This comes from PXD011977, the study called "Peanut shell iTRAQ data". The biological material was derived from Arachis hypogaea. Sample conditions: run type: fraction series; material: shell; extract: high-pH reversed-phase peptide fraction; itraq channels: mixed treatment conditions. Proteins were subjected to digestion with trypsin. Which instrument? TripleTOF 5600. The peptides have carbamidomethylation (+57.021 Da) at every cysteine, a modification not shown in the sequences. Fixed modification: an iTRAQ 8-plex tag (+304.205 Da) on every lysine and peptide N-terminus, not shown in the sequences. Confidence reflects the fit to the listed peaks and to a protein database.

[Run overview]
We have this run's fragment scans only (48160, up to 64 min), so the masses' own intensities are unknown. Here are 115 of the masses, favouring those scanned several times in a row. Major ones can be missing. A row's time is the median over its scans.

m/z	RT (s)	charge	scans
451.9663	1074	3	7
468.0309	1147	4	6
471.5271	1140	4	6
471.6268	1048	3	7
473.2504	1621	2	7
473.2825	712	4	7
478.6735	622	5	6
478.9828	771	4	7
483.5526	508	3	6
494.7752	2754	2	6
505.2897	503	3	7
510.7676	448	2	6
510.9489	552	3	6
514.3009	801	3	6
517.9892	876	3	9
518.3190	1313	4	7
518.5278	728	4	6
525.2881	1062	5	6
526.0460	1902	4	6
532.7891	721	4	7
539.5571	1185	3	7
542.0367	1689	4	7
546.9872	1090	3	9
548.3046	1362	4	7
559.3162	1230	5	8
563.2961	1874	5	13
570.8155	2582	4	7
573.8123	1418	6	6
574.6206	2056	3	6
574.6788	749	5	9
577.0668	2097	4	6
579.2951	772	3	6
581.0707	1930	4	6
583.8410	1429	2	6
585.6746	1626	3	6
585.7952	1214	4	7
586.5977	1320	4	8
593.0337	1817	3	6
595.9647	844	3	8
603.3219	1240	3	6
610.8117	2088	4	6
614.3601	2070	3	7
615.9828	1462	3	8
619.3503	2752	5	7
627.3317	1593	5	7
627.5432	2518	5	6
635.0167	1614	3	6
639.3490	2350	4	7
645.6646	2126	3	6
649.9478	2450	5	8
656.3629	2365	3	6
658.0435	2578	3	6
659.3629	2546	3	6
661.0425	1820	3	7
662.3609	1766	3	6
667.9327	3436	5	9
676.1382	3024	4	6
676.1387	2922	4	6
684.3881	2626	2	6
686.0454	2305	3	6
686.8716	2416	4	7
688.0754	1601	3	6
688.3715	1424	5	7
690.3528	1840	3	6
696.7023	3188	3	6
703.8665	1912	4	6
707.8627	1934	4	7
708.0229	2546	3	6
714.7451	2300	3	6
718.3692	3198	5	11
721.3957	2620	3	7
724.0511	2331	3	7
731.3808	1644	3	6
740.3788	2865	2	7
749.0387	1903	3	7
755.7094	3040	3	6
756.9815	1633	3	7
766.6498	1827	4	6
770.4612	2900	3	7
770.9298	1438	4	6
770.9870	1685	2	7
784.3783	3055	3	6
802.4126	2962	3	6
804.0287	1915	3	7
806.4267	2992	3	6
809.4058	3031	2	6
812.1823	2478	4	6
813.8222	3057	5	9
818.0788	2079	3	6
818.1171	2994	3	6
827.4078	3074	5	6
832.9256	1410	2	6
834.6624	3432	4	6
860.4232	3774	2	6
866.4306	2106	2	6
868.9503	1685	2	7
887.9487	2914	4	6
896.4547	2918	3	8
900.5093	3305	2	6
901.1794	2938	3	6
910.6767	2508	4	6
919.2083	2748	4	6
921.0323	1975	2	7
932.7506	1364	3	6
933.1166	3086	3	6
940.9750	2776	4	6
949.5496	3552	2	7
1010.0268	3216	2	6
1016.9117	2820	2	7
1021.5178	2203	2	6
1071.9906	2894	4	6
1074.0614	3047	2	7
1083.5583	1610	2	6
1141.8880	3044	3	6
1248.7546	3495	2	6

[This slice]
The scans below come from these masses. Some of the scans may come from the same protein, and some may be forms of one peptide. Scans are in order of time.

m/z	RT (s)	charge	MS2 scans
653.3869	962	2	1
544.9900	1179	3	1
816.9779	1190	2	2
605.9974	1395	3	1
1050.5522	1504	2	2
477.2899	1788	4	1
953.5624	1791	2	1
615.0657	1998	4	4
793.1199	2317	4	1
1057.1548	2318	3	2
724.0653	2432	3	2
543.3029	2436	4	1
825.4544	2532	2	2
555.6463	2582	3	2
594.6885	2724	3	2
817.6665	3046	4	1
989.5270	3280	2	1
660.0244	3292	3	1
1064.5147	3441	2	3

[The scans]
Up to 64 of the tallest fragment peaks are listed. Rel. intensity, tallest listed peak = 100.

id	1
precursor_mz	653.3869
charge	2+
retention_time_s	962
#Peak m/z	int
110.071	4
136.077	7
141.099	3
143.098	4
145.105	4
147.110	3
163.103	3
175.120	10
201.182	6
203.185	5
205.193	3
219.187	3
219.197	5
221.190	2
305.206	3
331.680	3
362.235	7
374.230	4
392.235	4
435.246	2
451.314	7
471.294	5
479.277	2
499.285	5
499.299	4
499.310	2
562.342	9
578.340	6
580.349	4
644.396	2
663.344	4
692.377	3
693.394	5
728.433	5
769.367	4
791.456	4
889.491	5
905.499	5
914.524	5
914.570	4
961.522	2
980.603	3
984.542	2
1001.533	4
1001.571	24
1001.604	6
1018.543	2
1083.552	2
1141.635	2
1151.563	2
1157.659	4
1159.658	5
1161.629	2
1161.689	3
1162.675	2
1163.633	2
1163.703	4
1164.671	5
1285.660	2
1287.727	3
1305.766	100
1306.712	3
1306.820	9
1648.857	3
What it could be: {"SSVNVNLIR": 0.99}
From: Uncharacterized protein (Ahy_A04g021170, A0A445DJL5)
Assignments:
- precursor, 1305.766
- b7-NH3, 1001.571
- y1, 175.120
- b3, 578.340
- y6, 728.433
- b6, 905.499
- y8, 914.524
- b5, 791.456
- b4, 692.377
- b2, 479.277
- precursor-H2O++, 644.396

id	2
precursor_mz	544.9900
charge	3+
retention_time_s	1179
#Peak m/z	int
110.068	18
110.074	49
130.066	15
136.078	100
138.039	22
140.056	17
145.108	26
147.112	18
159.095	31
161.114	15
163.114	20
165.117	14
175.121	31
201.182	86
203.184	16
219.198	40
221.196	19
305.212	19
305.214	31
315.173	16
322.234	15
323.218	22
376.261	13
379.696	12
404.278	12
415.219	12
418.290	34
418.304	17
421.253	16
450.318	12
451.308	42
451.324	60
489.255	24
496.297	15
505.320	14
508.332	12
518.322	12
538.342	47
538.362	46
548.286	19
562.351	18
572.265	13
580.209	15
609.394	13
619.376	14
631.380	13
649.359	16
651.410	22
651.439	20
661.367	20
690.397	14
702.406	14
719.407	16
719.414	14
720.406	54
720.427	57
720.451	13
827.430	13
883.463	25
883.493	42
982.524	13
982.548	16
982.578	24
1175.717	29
What it could be: {"LSGSAYVISK": 0.99}
From: Peptidase M16C associated domain-containing protein (Ahy_A09g044769, A0A445BKQ6)
Assignments:
- imm Y, 136.078
- y1, 451.324
- b5, 720.427
- y2, 538.342
- b6, 883.493
- b1, 418.290
- y3, 651.439
- cleaved tag, 305.212
- b3, 562.351
- b7, 982.548
- b5-H2O, 702.406
- b2, 505.320
- b4-H2O, 631.380

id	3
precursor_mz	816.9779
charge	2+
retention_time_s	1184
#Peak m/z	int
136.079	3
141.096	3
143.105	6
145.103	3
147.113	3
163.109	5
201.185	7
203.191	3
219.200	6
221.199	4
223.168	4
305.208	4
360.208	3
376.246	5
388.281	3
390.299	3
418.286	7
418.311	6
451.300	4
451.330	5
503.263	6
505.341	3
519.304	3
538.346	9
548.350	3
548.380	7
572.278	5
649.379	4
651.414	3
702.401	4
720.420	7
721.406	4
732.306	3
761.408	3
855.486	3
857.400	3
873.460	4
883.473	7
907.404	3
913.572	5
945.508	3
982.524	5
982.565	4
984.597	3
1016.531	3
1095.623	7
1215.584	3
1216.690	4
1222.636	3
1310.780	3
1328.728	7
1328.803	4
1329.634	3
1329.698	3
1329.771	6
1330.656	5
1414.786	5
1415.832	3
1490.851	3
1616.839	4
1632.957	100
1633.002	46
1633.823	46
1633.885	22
The same neutral mass as scan 2, at another charge and at about the same time. The peaks in common include that scan's b1, b5, b6, b7 and y2.
What it could be: {"LSGSAYVISK": 0.90}
From: Peptidase M16C associated domain-containing protein (Ahy_A09g044769, A0A445BKQ6)
Assignments:
- y2, 538.346
- b1, 418.286
- b8, 1095.623
- b6, 883.473
- b5, 720.420
- y5, 913.572
- b5-H2O, 702.401
- b4, 649.379
- b7, 982.565
- a1, 390.299
- y6, 984.597
- a6, 855.486

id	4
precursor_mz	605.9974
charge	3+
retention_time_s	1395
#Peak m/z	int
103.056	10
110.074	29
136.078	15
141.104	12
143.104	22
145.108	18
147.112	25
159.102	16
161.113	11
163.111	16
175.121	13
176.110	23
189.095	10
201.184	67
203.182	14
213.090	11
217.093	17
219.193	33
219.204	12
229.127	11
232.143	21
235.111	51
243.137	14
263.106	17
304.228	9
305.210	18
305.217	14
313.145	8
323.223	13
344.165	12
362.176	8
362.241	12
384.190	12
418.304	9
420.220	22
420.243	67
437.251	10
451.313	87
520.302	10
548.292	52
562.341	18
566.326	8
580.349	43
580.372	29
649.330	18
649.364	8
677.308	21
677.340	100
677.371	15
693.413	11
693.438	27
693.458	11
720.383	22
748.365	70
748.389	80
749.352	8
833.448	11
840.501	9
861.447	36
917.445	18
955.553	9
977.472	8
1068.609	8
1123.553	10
What it could be: {"DQEAIN(+0.98)FLEK": 0.95}
From: Proteasome subunit alpha type (Ahy_A01g004655, A0A445ANY1)
Assignments:
- b3, 677.340
- y1, 451.313
- b4, 748.389
- b1, 420.243
- b2, 548.292
- y2, 580.349
- b5, 861.447
- y3, 693.438
- a3, 649.330
- y2-H2O, 562.341
- cleaved tag, 305.210
- b7, 1123.553
- a2, 520.302
- y5, 955.553
- y4, 840.501
- y6, 1068.609

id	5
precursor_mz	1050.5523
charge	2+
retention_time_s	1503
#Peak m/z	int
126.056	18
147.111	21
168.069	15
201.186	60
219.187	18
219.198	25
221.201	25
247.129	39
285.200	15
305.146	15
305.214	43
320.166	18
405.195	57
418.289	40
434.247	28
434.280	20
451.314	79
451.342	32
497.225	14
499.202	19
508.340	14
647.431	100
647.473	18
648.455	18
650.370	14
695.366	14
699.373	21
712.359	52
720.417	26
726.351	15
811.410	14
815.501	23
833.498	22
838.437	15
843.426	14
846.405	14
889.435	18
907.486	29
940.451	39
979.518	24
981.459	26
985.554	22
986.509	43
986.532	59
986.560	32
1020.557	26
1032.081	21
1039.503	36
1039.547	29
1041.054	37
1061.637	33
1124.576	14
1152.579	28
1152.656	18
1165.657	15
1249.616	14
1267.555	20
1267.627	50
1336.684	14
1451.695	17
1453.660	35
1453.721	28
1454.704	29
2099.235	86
What it could be: {"EYDVEVIDADPVK": 0.99}
From: Translation initiation factor IF-2, chloroplastic (Ahy_A07g036905, A0A445CHB0)
Assignments:
- y3, 647.431
- y1, 451.314
- b8, 1267.627
- b5, 940.451
- b6, 1039.503
- b10, 1453.721
- b1, 434.247
- b7, 1152.579
- y5-H2O, 815.501
- y5, 833.498
- b4, 811.410
- b8-H2O, 1249.616

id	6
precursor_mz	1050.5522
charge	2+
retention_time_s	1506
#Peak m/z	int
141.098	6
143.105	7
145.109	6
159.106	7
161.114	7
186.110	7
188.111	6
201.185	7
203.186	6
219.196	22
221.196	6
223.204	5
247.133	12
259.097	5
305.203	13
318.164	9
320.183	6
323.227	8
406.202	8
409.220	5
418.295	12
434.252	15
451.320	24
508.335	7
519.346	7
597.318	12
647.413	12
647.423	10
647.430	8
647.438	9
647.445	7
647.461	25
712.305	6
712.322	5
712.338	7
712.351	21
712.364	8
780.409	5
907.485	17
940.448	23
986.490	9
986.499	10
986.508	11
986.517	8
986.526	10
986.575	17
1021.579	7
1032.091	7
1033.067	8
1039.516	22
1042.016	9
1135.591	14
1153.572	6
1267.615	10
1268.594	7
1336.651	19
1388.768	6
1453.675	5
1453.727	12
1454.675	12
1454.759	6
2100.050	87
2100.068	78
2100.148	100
The same precursor as scan 5 and at about the same time. Shared peaks include that scan's b1, b5, b6, b8, y1 and y3.
What it could be: {"EYDVEVIDADPVK": 0.99}
From: Translation initiation factor IF-2, chloroplastic (Ahy_A07g036905, A0A445CHB0)
Assignments:
- y1, 451.320
- b5, 940.448
- b6, 1039.516
- b3, 712.351
- b1, 434.252
- b2, 597.318
- b8, 1267.615
- y3, 647.438
- y10, 1388.768
- b10, 1453.675

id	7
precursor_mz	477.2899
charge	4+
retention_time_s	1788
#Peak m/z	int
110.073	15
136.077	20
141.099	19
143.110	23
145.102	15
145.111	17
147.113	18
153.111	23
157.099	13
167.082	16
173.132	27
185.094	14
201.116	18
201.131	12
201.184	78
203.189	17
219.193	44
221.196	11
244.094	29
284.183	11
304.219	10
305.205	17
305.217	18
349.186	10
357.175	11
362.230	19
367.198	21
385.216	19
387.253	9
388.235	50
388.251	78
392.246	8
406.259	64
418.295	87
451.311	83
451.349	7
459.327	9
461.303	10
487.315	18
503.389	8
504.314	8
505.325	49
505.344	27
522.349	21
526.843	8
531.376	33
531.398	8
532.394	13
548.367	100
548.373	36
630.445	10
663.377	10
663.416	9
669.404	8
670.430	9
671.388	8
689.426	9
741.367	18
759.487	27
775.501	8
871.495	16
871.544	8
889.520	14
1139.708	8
What it could be: {"TVPSLSLQDIPK": 0.99}
From: Peptidase M16C associated domain-containing protein (Ahy_A09g044769, A0A445BKQ6)
Assignments:
- y1, 451.311
- b1, 406.259
- b2, 505.325
- y2, 548.373
- b2-H2O, 487.315
- b6, 889.520
- b4, 689.426

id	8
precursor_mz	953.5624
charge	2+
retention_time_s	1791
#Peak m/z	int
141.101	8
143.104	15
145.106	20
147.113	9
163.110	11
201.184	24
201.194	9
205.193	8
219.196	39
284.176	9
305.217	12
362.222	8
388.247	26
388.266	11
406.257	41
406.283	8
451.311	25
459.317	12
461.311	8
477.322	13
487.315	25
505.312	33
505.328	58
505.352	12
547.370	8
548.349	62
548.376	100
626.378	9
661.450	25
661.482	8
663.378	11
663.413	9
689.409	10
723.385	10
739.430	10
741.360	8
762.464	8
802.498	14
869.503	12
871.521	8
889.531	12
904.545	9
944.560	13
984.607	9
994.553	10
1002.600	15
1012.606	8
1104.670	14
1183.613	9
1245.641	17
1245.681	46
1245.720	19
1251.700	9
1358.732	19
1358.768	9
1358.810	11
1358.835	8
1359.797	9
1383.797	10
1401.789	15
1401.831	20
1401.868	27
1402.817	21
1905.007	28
Same neutral mass as scan 7, at another charge and at about the same time. Recurring here: that scan's b1, b2, b4, b6, y1 and y2.
What it could be: {"TVPSLSLQDIPK": 0.99}
From: Peptidase M16C associated domain-containing protein (Ahy_A09g044769, A0A445BKQ6)
Assignments:
- y2, 548.376
- b2, 505.328
- b9, 1245.681
- b1, 406.257
- y3, 661.450
- y1, 451.311
- b2-H2O, 487.315
- y10, 1401.831
- b7, 1002.600
- b5, 802.498
- y7, 1104.670
- precursor-H2O++, 944.560
- b6, 889.531
- b4, 689.409
- y10-H2O, 1383.797
- b7-H2O, 984.607
- b10, 1358.768
- y5, 904.545
- b6-H2O, 871.521

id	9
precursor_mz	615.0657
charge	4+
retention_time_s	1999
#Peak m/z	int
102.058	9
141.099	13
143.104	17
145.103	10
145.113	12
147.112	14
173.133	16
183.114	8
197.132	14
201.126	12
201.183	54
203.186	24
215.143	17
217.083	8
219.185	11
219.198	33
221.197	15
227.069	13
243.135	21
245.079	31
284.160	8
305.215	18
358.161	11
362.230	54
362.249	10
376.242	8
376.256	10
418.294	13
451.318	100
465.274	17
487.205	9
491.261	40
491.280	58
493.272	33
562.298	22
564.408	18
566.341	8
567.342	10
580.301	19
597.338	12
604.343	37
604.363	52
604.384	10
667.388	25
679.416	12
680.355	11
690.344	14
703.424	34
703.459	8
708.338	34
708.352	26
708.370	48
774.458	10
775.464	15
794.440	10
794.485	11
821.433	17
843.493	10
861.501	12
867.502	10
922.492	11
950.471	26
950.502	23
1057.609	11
What it could be: {"GMSQLELEDEVQDDLK": 0.99}
From: Coatomer subunit beta (Ahy_B09g094594, A0A444XBN7)
Assignments:
- y1, 451.318
- b1, 362.230
- b4, 708.370
- b2, 493.272
- b6, 950.502
- b3-H2O, 562.298
- b3, 580.301
- y2, 564.408
- a2, 465.274
- b5, 821.433
- b4-H2O, 690.344
- y3, 679.416
- internal-LED, 358.161
- y5, 922.492
- y4, 794.440
Apparently also in the isolation window: ADLVASLTVTDK, charge 3, m/z 614.36; its peaks: y2 566.341, y3 667.388, b4 703.424, b5 774.458, y5 867.502

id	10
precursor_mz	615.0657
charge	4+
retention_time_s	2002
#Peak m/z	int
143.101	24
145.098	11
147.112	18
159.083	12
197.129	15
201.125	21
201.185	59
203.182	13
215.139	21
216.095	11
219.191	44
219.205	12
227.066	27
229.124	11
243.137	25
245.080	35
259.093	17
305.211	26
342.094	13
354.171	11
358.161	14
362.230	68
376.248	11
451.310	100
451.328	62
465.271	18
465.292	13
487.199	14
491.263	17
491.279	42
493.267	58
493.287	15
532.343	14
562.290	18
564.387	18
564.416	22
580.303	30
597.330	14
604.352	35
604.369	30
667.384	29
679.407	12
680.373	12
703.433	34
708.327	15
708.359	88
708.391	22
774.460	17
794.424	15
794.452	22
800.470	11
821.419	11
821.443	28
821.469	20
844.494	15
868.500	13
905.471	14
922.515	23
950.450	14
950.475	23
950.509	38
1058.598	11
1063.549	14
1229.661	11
The same precursor as scan 9 and at about the same time. The peaks in common include that scan's b1, b2, b3, b4, b5, y1 and y4.
What it could be: {"GMSQLELEDEVQDDLK": 0.99}
From: Coatomer subunit beta (Ahy_B09g094594, A0A444XBN7)
Assignments:
- y1, 451.310
- b4, 708.359
- b1, 362.230
- b2, 493.267
- b3, 580.303
- b5, 821.443
- cleaved tag, 305.211
- b6, 950.475
- y5, 922.515
- y4, 794.452
- y2, 564.387
- a2, 465.271
- b3-H2O, 562.290
- internal-LED, 358.161
- internal-ELED, 487.199
- y5-NH3, 905.471
- b7, 1063.549

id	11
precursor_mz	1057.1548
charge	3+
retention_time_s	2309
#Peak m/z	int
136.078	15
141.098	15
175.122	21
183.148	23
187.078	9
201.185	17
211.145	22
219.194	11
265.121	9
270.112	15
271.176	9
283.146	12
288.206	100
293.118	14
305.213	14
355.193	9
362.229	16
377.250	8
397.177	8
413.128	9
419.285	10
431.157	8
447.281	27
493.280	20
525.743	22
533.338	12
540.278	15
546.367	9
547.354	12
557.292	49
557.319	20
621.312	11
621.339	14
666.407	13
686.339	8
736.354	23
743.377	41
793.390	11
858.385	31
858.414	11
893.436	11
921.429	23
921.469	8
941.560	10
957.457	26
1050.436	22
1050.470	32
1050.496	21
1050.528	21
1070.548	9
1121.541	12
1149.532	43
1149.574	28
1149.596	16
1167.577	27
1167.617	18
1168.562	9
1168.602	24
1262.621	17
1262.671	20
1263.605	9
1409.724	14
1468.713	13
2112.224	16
What it could be: {"GMQDGQEVLFYEDGEPIVDGEPGDLR": 0.99}
From: DnaJ protein ERDJ3B (DS421_19g642710, A0A6B9V5S8)
Assignments:
- y2, 288.206
- b8, 1149.532
- y7, 743.377
- b7, 1050.470
- y8, 858.385
- y9, 957.457
- internal-PI-CO, 183.148
- b4, 736.354
- b6, 921.429
- internal-PI, 211.145
- y1, 175.122
- b2, 493.280
- y11, 1167.617
- b9, 1262.621
- y11-H2O, 1149.596
- b1, 362.229
- imm Y, 136.078
- y5-NH3, 540.278
- b3, 621.339
- cleaved tag, 305.213
- b10, 1409.724
- y14, 1468.713
- b5, 793.390
- y10, 1070.548
- y2-NH3, 271.176
- y6, 686.339

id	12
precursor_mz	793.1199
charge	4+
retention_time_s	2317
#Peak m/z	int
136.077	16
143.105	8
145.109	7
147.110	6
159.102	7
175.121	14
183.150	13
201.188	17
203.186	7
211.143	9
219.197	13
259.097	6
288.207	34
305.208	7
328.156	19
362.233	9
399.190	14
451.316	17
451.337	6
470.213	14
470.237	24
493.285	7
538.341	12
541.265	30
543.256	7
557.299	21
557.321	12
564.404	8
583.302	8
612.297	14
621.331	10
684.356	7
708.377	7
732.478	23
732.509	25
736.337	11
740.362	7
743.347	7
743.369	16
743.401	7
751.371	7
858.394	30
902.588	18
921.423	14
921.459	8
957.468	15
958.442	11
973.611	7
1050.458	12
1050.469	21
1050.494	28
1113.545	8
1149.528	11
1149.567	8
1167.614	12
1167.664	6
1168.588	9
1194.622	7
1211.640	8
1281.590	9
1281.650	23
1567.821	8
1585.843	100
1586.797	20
Same neutral mass as scan 11, at another charge and at about the same time. Recurring here: scan 11's b3, b6, y1, y2, y7, y8, y9 and y11.
What it could be: {"GMQDGQEVLFYEDGEPIVDGEPGDLR": 0.90}
From: DnaJ protein ERDJ3B (DS421_19g642710, A0A6B9V5S8)
Assignments:
- y2, 288.207
- y8, 858.394
- b7, 1050.494
- y9-H2O++, 470.237
- y5, 557.299
- y7, 743.369
- imm Y, 136.077
- y9, 957.468
- y1, 175.121
- b6, 921.423
- y11, 1167.614
- b3, 621.331
- b1, 362.233
- b8, 1149.567

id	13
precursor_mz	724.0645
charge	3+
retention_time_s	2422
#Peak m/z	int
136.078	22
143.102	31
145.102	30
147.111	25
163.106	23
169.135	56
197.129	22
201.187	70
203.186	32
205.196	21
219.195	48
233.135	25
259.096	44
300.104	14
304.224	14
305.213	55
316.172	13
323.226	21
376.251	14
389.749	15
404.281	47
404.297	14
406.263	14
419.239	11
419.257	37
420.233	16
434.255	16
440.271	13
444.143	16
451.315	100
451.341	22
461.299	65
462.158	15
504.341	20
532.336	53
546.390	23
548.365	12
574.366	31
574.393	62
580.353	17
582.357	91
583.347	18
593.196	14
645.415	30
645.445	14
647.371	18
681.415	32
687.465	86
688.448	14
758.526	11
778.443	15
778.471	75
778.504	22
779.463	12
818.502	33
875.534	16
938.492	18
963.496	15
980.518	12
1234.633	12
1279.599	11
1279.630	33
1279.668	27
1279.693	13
What it could be: {"VGIIMGSDSDLPVMK": 0.99}
From: phosphoribosylaminoimidazole carboxylase (Ahy_B09g097121, A0A444XNG7)
Assignments:
- y1, 451.315
- y2, 582.357
- b4, 687.465
- y4, 778.471
- b2, 461.299
- b3, 574.393
- cleaved tag, 305.213
- b1, 404.281
- b5, 818.502
- y3, 681.415
- b10, 1279.668
- a3, 546.390
- b6, 875.534
- y4++, 389.749

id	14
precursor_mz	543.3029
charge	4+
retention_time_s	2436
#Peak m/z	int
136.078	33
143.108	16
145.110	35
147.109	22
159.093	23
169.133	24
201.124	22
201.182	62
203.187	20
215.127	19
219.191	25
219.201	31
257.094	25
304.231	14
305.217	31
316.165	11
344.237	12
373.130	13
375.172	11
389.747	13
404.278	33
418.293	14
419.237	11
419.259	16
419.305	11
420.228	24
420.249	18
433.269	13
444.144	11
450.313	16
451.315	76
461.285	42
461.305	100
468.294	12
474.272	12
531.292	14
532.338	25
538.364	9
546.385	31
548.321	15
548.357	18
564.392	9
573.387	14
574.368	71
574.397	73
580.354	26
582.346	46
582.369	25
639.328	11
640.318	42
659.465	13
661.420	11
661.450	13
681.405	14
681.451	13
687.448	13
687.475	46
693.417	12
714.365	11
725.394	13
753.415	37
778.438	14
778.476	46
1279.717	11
Same neutral mass as scan 13, in a different charge state and at about the same time. Recurring here: that scan's b1, b2, b3, b4, y1, y2, y4 and y4++.
What it could be: {"VGIIMGSDSDLPVMK": 0.99}
From: phosphoribosylaminoimidazole carboxylase (Ahy_B09g097121, A0A444XNG7)
Assignments:
- b2, 461.305
- y1, 451.315
- b3, 574.397
- y4, 778.476
- b4, 687.475
- b1, 404.278
- a3, 546.385
- y2, 582.369
- y4++, 389.747
- y9-H2O++, 639.328

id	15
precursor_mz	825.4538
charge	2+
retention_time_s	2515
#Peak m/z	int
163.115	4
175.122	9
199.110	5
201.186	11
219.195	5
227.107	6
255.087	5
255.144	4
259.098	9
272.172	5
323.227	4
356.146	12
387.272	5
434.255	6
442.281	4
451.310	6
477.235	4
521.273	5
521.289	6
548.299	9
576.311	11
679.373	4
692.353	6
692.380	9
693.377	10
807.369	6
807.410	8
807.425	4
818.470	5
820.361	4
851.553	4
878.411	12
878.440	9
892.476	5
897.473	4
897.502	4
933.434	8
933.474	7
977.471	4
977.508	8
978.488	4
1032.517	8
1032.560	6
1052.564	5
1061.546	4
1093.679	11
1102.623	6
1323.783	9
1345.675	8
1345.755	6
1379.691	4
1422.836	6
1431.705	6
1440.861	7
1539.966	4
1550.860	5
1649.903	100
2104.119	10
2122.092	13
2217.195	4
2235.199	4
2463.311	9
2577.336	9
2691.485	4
What it could be: {"ENPLGYAVDLVR": 0.90}
From: Benzyl alcohol O-benzoyltransferase (Ahy_B08g089998, A0A444XZD6)
Assignments:
- y1, 175.122
- b2, 548.299
- y10, 1102.623
- b1, 434.255
- y3, 387.272

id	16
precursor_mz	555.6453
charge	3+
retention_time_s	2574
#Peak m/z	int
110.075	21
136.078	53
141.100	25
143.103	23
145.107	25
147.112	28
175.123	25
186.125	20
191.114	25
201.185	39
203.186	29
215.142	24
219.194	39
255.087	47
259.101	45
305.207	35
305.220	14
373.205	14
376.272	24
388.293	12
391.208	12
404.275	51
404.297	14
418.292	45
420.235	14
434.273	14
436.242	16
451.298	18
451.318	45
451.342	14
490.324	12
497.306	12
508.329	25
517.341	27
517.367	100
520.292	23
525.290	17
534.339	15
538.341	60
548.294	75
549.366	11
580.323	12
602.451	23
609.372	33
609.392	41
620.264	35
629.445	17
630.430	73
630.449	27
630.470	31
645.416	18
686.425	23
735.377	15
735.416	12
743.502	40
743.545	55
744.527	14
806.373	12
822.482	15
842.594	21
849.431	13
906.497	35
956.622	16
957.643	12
What it could be: {"ENPLGYAVELVR picked at isotope +1": 0.35, "VLETHDGASK": 0.10}
The evidence is split between these peptides.
From: a variant or close relative of Benzyl alcohol O-benzoyltransferase (Ahy_B08g089998, A0A444XZD6), if the peptide is right
Assignments for the first candidate:
- b2, 548.294
- imm Y, 136.078
- y8, 906.497
- y6, 686.425

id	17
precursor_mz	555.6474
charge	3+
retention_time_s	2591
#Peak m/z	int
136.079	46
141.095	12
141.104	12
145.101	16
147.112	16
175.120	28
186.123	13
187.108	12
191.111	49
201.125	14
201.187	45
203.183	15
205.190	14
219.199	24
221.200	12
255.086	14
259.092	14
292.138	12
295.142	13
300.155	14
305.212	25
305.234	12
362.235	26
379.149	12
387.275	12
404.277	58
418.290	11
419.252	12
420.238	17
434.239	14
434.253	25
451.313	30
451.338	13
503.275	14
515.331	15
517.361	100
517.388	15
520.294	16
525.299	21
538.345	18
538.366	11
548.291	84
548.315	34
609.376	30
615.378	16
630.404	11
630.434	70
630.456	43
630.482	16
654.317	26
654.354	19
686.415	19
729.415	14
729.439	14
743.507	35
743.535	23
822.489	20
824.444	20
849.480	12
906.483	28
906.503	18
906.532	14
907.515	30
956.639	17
What it could be: {"ENPLGYAVELVR picked at isotope +1": 0.99}
From: a variant or close relative of Benzyl alcohol O-benzoyltransferase (Ahy_B08g089998, A0A444XZD6)
Assignments:
- b2, 548.291
- y8 M+1, 907.515
- y1, 175.120
- b1, 434.253
- cleaved tag, 305.212
- y6, 686.415
- y8, 906.503
- a2, 520.294
- y5, 615.378
- y3, 387.275
- y7, 849.480

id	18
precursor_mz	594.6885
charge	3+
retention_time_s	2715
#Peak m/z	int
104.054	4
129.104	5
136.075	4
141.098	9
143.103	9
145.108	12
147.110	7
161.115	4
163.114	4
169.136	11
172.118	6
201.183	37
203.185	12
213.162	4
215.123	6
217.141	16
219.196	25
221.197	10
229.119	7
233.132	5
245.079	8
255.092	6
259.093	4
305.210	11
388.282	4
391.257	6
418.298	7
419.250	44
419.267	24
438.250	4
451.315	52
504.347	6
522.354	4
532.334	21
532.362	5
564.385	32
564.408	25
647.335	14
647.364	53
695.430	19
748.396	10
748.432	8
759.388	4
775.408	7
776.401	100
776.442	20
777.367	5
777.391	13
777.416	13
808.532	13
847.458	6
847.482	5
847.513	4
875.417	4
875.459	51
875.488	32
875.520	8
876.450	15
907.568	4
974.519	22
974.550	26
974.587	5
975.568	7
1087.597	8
What it could be: {"NIDEVVLMLK": 0.99}
From: Coatomer subunit beta (Ahy_B09g094594, A0A444XBN7)
Assignments:
- b4, 776.401
- b3, 647.364
- y1, 451.315
- b1, 419.250
- b5, 875.488
- b6, 974.550
- y2, 564.408
- b2, 532.334
- y3, 695.430
- y4, 808.532
- cleaved tag, 305.210
- internal-ID, 229.119
- a2, 504.347
- a1, 391.257
- a5, 847.482
- imm M, 104.054
- b4-NH3, 759.388

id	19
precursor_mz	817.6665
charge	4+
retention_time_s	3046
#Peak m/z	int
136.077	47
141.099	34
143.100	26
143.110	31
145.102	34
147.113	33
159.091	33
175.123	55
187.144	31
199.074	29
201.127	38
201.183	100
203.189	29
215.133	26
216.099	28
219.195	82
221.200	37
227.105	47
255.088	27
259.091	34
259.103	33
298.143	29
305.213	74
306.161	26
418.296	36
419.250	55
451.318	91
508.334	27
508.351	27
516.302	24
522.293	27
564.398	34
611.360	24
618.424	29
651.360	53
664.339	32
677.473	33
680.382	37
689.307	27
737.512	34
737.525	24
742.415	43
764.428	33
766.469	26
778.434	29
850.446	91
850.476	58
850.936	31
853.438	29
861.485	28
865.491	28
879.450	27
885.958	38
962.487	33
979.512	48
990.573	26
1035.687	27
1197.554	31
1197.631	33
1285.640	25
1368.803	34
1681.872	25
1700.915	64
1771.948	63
What it could be: {"KLANEGFDTDAVEASMNTIEFSLR picked at isotope +1": 0.90}
From: Peptidase M16C associated domain-containing protein (Ahy_A09g044769, A0A445BKQ6)
Assignments:
- b10++, 850.446
- cleaved tag, 305.213
- y8, 979.512
- b8++, 742.415
- b1, 737.512
- b7, 1368.803
- y8-NH3, 962.487
- y6, 764.428
- y7, 865.491
- b4, 1035.687
- b10-H2O, 1681.872

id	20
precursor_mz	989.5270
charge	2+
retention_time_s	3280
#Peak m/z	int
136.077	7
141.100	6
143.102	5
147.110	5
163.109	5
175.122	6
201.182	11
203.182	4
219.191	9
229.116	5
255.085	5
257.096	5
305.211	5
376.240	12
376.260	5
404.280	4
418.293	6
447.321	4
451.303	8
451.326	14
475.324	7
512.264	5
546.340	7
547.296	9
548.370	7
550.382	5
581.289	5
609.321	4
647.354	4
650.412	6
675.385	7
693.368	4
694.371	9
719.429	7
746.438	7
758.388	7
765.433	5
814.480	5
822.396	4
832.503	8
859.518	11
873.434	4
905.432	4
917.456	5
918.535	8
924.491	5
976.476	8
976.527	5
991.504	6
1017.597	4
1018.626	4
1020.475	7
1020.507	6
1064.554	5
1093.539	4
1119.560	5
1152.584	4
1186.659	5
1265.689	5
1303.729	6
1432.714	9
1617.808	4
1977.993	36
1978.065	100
What it could be: {"AVAEALVFYYPFAGR": 0.98}
From: Benzyl alcohol O-benzoyltransferase (Ahy_B08g089998, A0A444XZD6)
Assignments:
- precursor, 1978.065
- b6, 859.518
- y5, 547.296
- y12, 1432.714
- b4, 675.385
- imm Y, 136.077
- b2, 475.324
- b5, 746.438
- y8, 1020.507
- y1, 175.122
- y9, 1119.560
- cleaved tag, 305.211
- y7, 873.434
- a2, 447.321

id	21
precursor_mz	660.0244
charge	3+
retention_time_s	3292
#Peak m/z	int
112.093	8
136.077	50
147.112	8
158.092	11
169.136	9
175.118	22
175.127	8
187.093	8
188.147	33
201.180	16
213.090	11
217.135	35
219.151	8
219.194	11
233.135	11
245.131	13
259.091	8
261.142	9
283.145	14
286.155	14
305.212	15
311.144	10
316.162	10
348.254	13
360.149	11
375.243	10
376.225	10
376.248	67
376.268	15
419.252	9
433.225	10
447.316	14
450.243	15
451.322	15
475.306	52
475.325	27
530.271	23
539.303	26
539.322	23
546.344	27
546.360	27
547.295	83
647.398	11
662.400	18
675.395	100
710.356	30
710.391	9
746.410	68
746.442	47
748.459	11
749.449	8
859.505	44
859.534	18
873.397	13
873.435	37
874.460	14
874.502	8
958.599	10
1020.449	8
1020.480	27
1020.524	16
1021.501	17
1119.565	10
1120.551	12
The same neutral mass as scan 20, at another charge and at about the same time. Shared peaks include that scan's b2, b4, b5, b6, y1, y5, y7 and y9.
What it could be: {"AVAEALVFYYPFAGR": 0.99}
From: Benzyl alcohol O-benzoyltransferase (Ahy_B08g089998, A0A444XZD6)
Assignments:
- b4, 675.395
- y5, 547.295
- b1, 376.248
- imm Y, 136.077
- b5, 746.442
- b6, 859.505
- y7, 873.435
- y6, 710.356
- b2, 475.325
- y8, 1020.480
- b3, 546.360
- y5-NH3, 530.271
- y1, 175.118
- y4, 450.243
- cleaved tag, 305.212
- a2, 447.316
- y3-NH3, 286.155
- a1, 348.254
- y1-NH3, 158.092
- a4, 647.398
- y9, 1119.565
- internal-PFA, 316.162
- b7, 958.599
- y4-NH3, 433.225

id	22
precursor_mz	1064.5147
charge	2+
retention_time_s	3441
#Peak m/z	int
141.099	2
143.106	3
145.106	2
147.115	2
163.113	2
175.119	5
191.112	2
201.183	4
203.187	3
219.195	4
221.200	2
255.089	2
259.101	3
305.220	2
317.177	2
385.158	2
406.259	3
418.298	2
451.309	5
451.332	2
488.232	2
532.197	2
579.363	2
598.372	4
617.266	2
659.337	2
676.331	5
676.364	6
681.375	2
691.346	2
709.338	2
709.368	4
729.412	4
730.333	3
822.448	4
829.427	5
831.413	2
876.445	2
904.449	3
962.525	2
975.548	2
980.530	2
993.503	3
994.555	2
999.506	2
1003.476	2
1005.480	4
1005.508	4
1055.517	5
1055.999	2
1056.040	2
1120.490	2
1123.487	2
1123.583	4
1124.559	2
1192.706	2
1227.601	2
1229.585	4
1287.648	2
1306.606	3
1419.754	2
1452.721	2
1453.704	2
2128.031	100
What it could be: {"TSSEIWDTLDQMLER": 0.90}
From: Anion-transporting ATPase-like domain-containing protein (Ahy_A05g022184, A0A445D002)
Assignments:
- y1, 175.119
- precursor-H2O++, 1055.517
- y8, 1005.508
- b5, 822.448
- b4, 709.368
- y10, 1306.606
- b1, 406.259
- y7, 904.449
- precursor-NH3++, 1055.999
- b10, 1452.721
- a4, 681.375
- b4-H2O, 691.346

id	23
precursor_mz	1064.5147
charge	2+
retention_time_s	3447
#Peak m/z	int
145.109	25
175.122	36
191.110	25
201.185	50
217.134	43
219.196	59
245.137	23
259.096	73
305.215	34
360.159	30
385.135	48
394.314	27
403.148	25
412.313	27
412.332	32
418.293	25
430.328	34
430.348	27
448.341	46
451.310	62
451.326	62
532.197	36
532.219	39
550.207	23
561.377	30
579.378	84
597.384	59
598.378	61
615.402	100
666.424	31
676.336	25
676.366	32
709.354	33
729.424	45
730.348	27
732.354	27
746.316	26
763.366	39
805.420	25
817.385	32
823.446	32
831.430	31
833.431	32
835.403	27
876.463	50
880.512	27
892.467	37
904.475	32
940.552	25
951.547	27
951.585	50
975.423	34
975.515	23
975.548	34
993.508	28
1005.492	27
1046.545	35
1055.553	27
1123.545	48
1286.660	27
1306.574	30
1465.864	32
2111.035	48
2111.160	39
What it could be: {"TSSEIWDTLDQMLER": 0.90}
From: Anion-transporting ATPase-like domain-containing protein (Ahy_A05g022184, A0A445D002)
Assignments:
- b7, 1123.545
- b4, 709.354
- y8, 1005.492
- y5, 676.336

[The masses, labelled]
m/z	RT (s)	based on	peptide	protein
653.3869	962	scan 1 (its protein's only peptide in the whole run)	SSVNVNLIR	Uncharacterized protein (A0A445DJL5) (rests on one peptide)
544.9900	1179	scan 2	LSGSAYVISK	Peptidase M16C associated domain-containing protein (A0A445BKQ6)
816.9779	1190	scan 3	LSGSAYVISK	Peptidase M16C associated domain-containing protein (A0A445BKQ6)
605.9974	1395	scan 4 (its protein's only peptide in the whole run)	DQEAIN(+0.98)FLEK	Proteasome subunit alpha type (A0A445ANY1) (rests on one peptide)
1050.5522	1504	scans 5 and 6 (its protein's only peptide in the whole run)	EYDVEVIDADPVK	Translation initiation factor IF-2, chloroplastic (A0A445CHB0) (rests on one peptide)
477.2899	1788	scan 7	TVPSLSLQDIPK	Peptidase M16C associated domain-containing protein (A0A445BKQ6)
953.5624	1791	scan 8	TVPSLSLQDIPK	Peptidase M16C associated domain-containing protein (A0A445BKQ6)
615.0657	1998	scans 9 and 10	GMSQLELEDEVQDDLK	Coatomer subunit beta (A0A444XBN7)
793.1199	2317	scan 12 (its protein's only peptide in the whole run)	GMQDGQEVLFYEDGEPIVDGEPGDLR	DnaJ protein ERDJ3B (A0A6B9V5S8) (rests on one peptide)
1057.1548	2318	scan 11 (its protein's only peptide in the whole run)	GMQDGQEVLFYEDGEPIVDGEPGDLR	DnaJ protein ERDJ3B (A0A6B9V5S8) (rests on one peptide)
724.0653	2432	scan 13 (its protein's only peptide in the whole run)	VGIIMGSDSDLPVMK	phosphoribosylaminoimidazole carboxylase (A0A444XNG7) (rests on one peptide)
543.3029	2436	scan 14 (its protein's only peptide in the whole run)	VGIIMGSDSDLPVMK	phosphoribosylaminoimidazole carboxylase (A0A444XNG7) (rests on one peptide)
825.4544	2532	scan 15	ENPLGYAVDLVR	Benzyl alcohol O-benzoyltransferase (A0A444XZD6)
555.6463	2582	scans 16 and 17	ENPLGYAVELVR picked at isotope +1	a variant or close relative of Benzyl alcohol O-benzoyltransferase (A0A444XZD6)
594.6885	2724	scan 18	NIDEVVLMLK	Coatomer subunit beta (A0A444XBN7)
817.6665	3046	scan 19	KLANEGFDTDAVEASMNTIEFSLR picked at isotope +1	Peptidase M16C associated domain-containing protein (A0A445BKQ6)
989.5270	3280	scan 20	AVAEALVFYYPFAGR	Benzyl alcohol O-benzoyltransferase (A0A444XZD6)
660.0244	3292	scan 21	AVAEALVFYYPFAGR	Benzyl alcohol O-benzoyltransferase (A0A444XZD6)
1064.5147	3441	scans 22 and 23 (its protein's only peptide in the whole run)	TSSEIWDTLDQMLER	Anion-transporting ATPase-like domain-containing protein (A0A445D002) (rests on one peptide)

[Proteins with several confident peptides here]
- Scans 2, 3, 7, 8 and 19: 3 peptides of Peptidase M16C associated domain-containing protein (Ahy_A09g044769, A0A445BKQ6). These scans cover residues 477-500, 627-638 and 918-927 of its 1086 residues.
- Scans 9, 10 and 18: 2 peptides of Coatomer subunit beta (Ahy_B09g094594, A0A444XBN7). These scans cover residues 348-357 and 685-700 of its 976 residues.
- Scans 15, 17, 20 and 21: 3 peptides of Benzyl alcohol O-benzoyltransferase (Ahy_B08g089998, A0A444XZD6) or of its close relatives. Scan 16 may belong here too.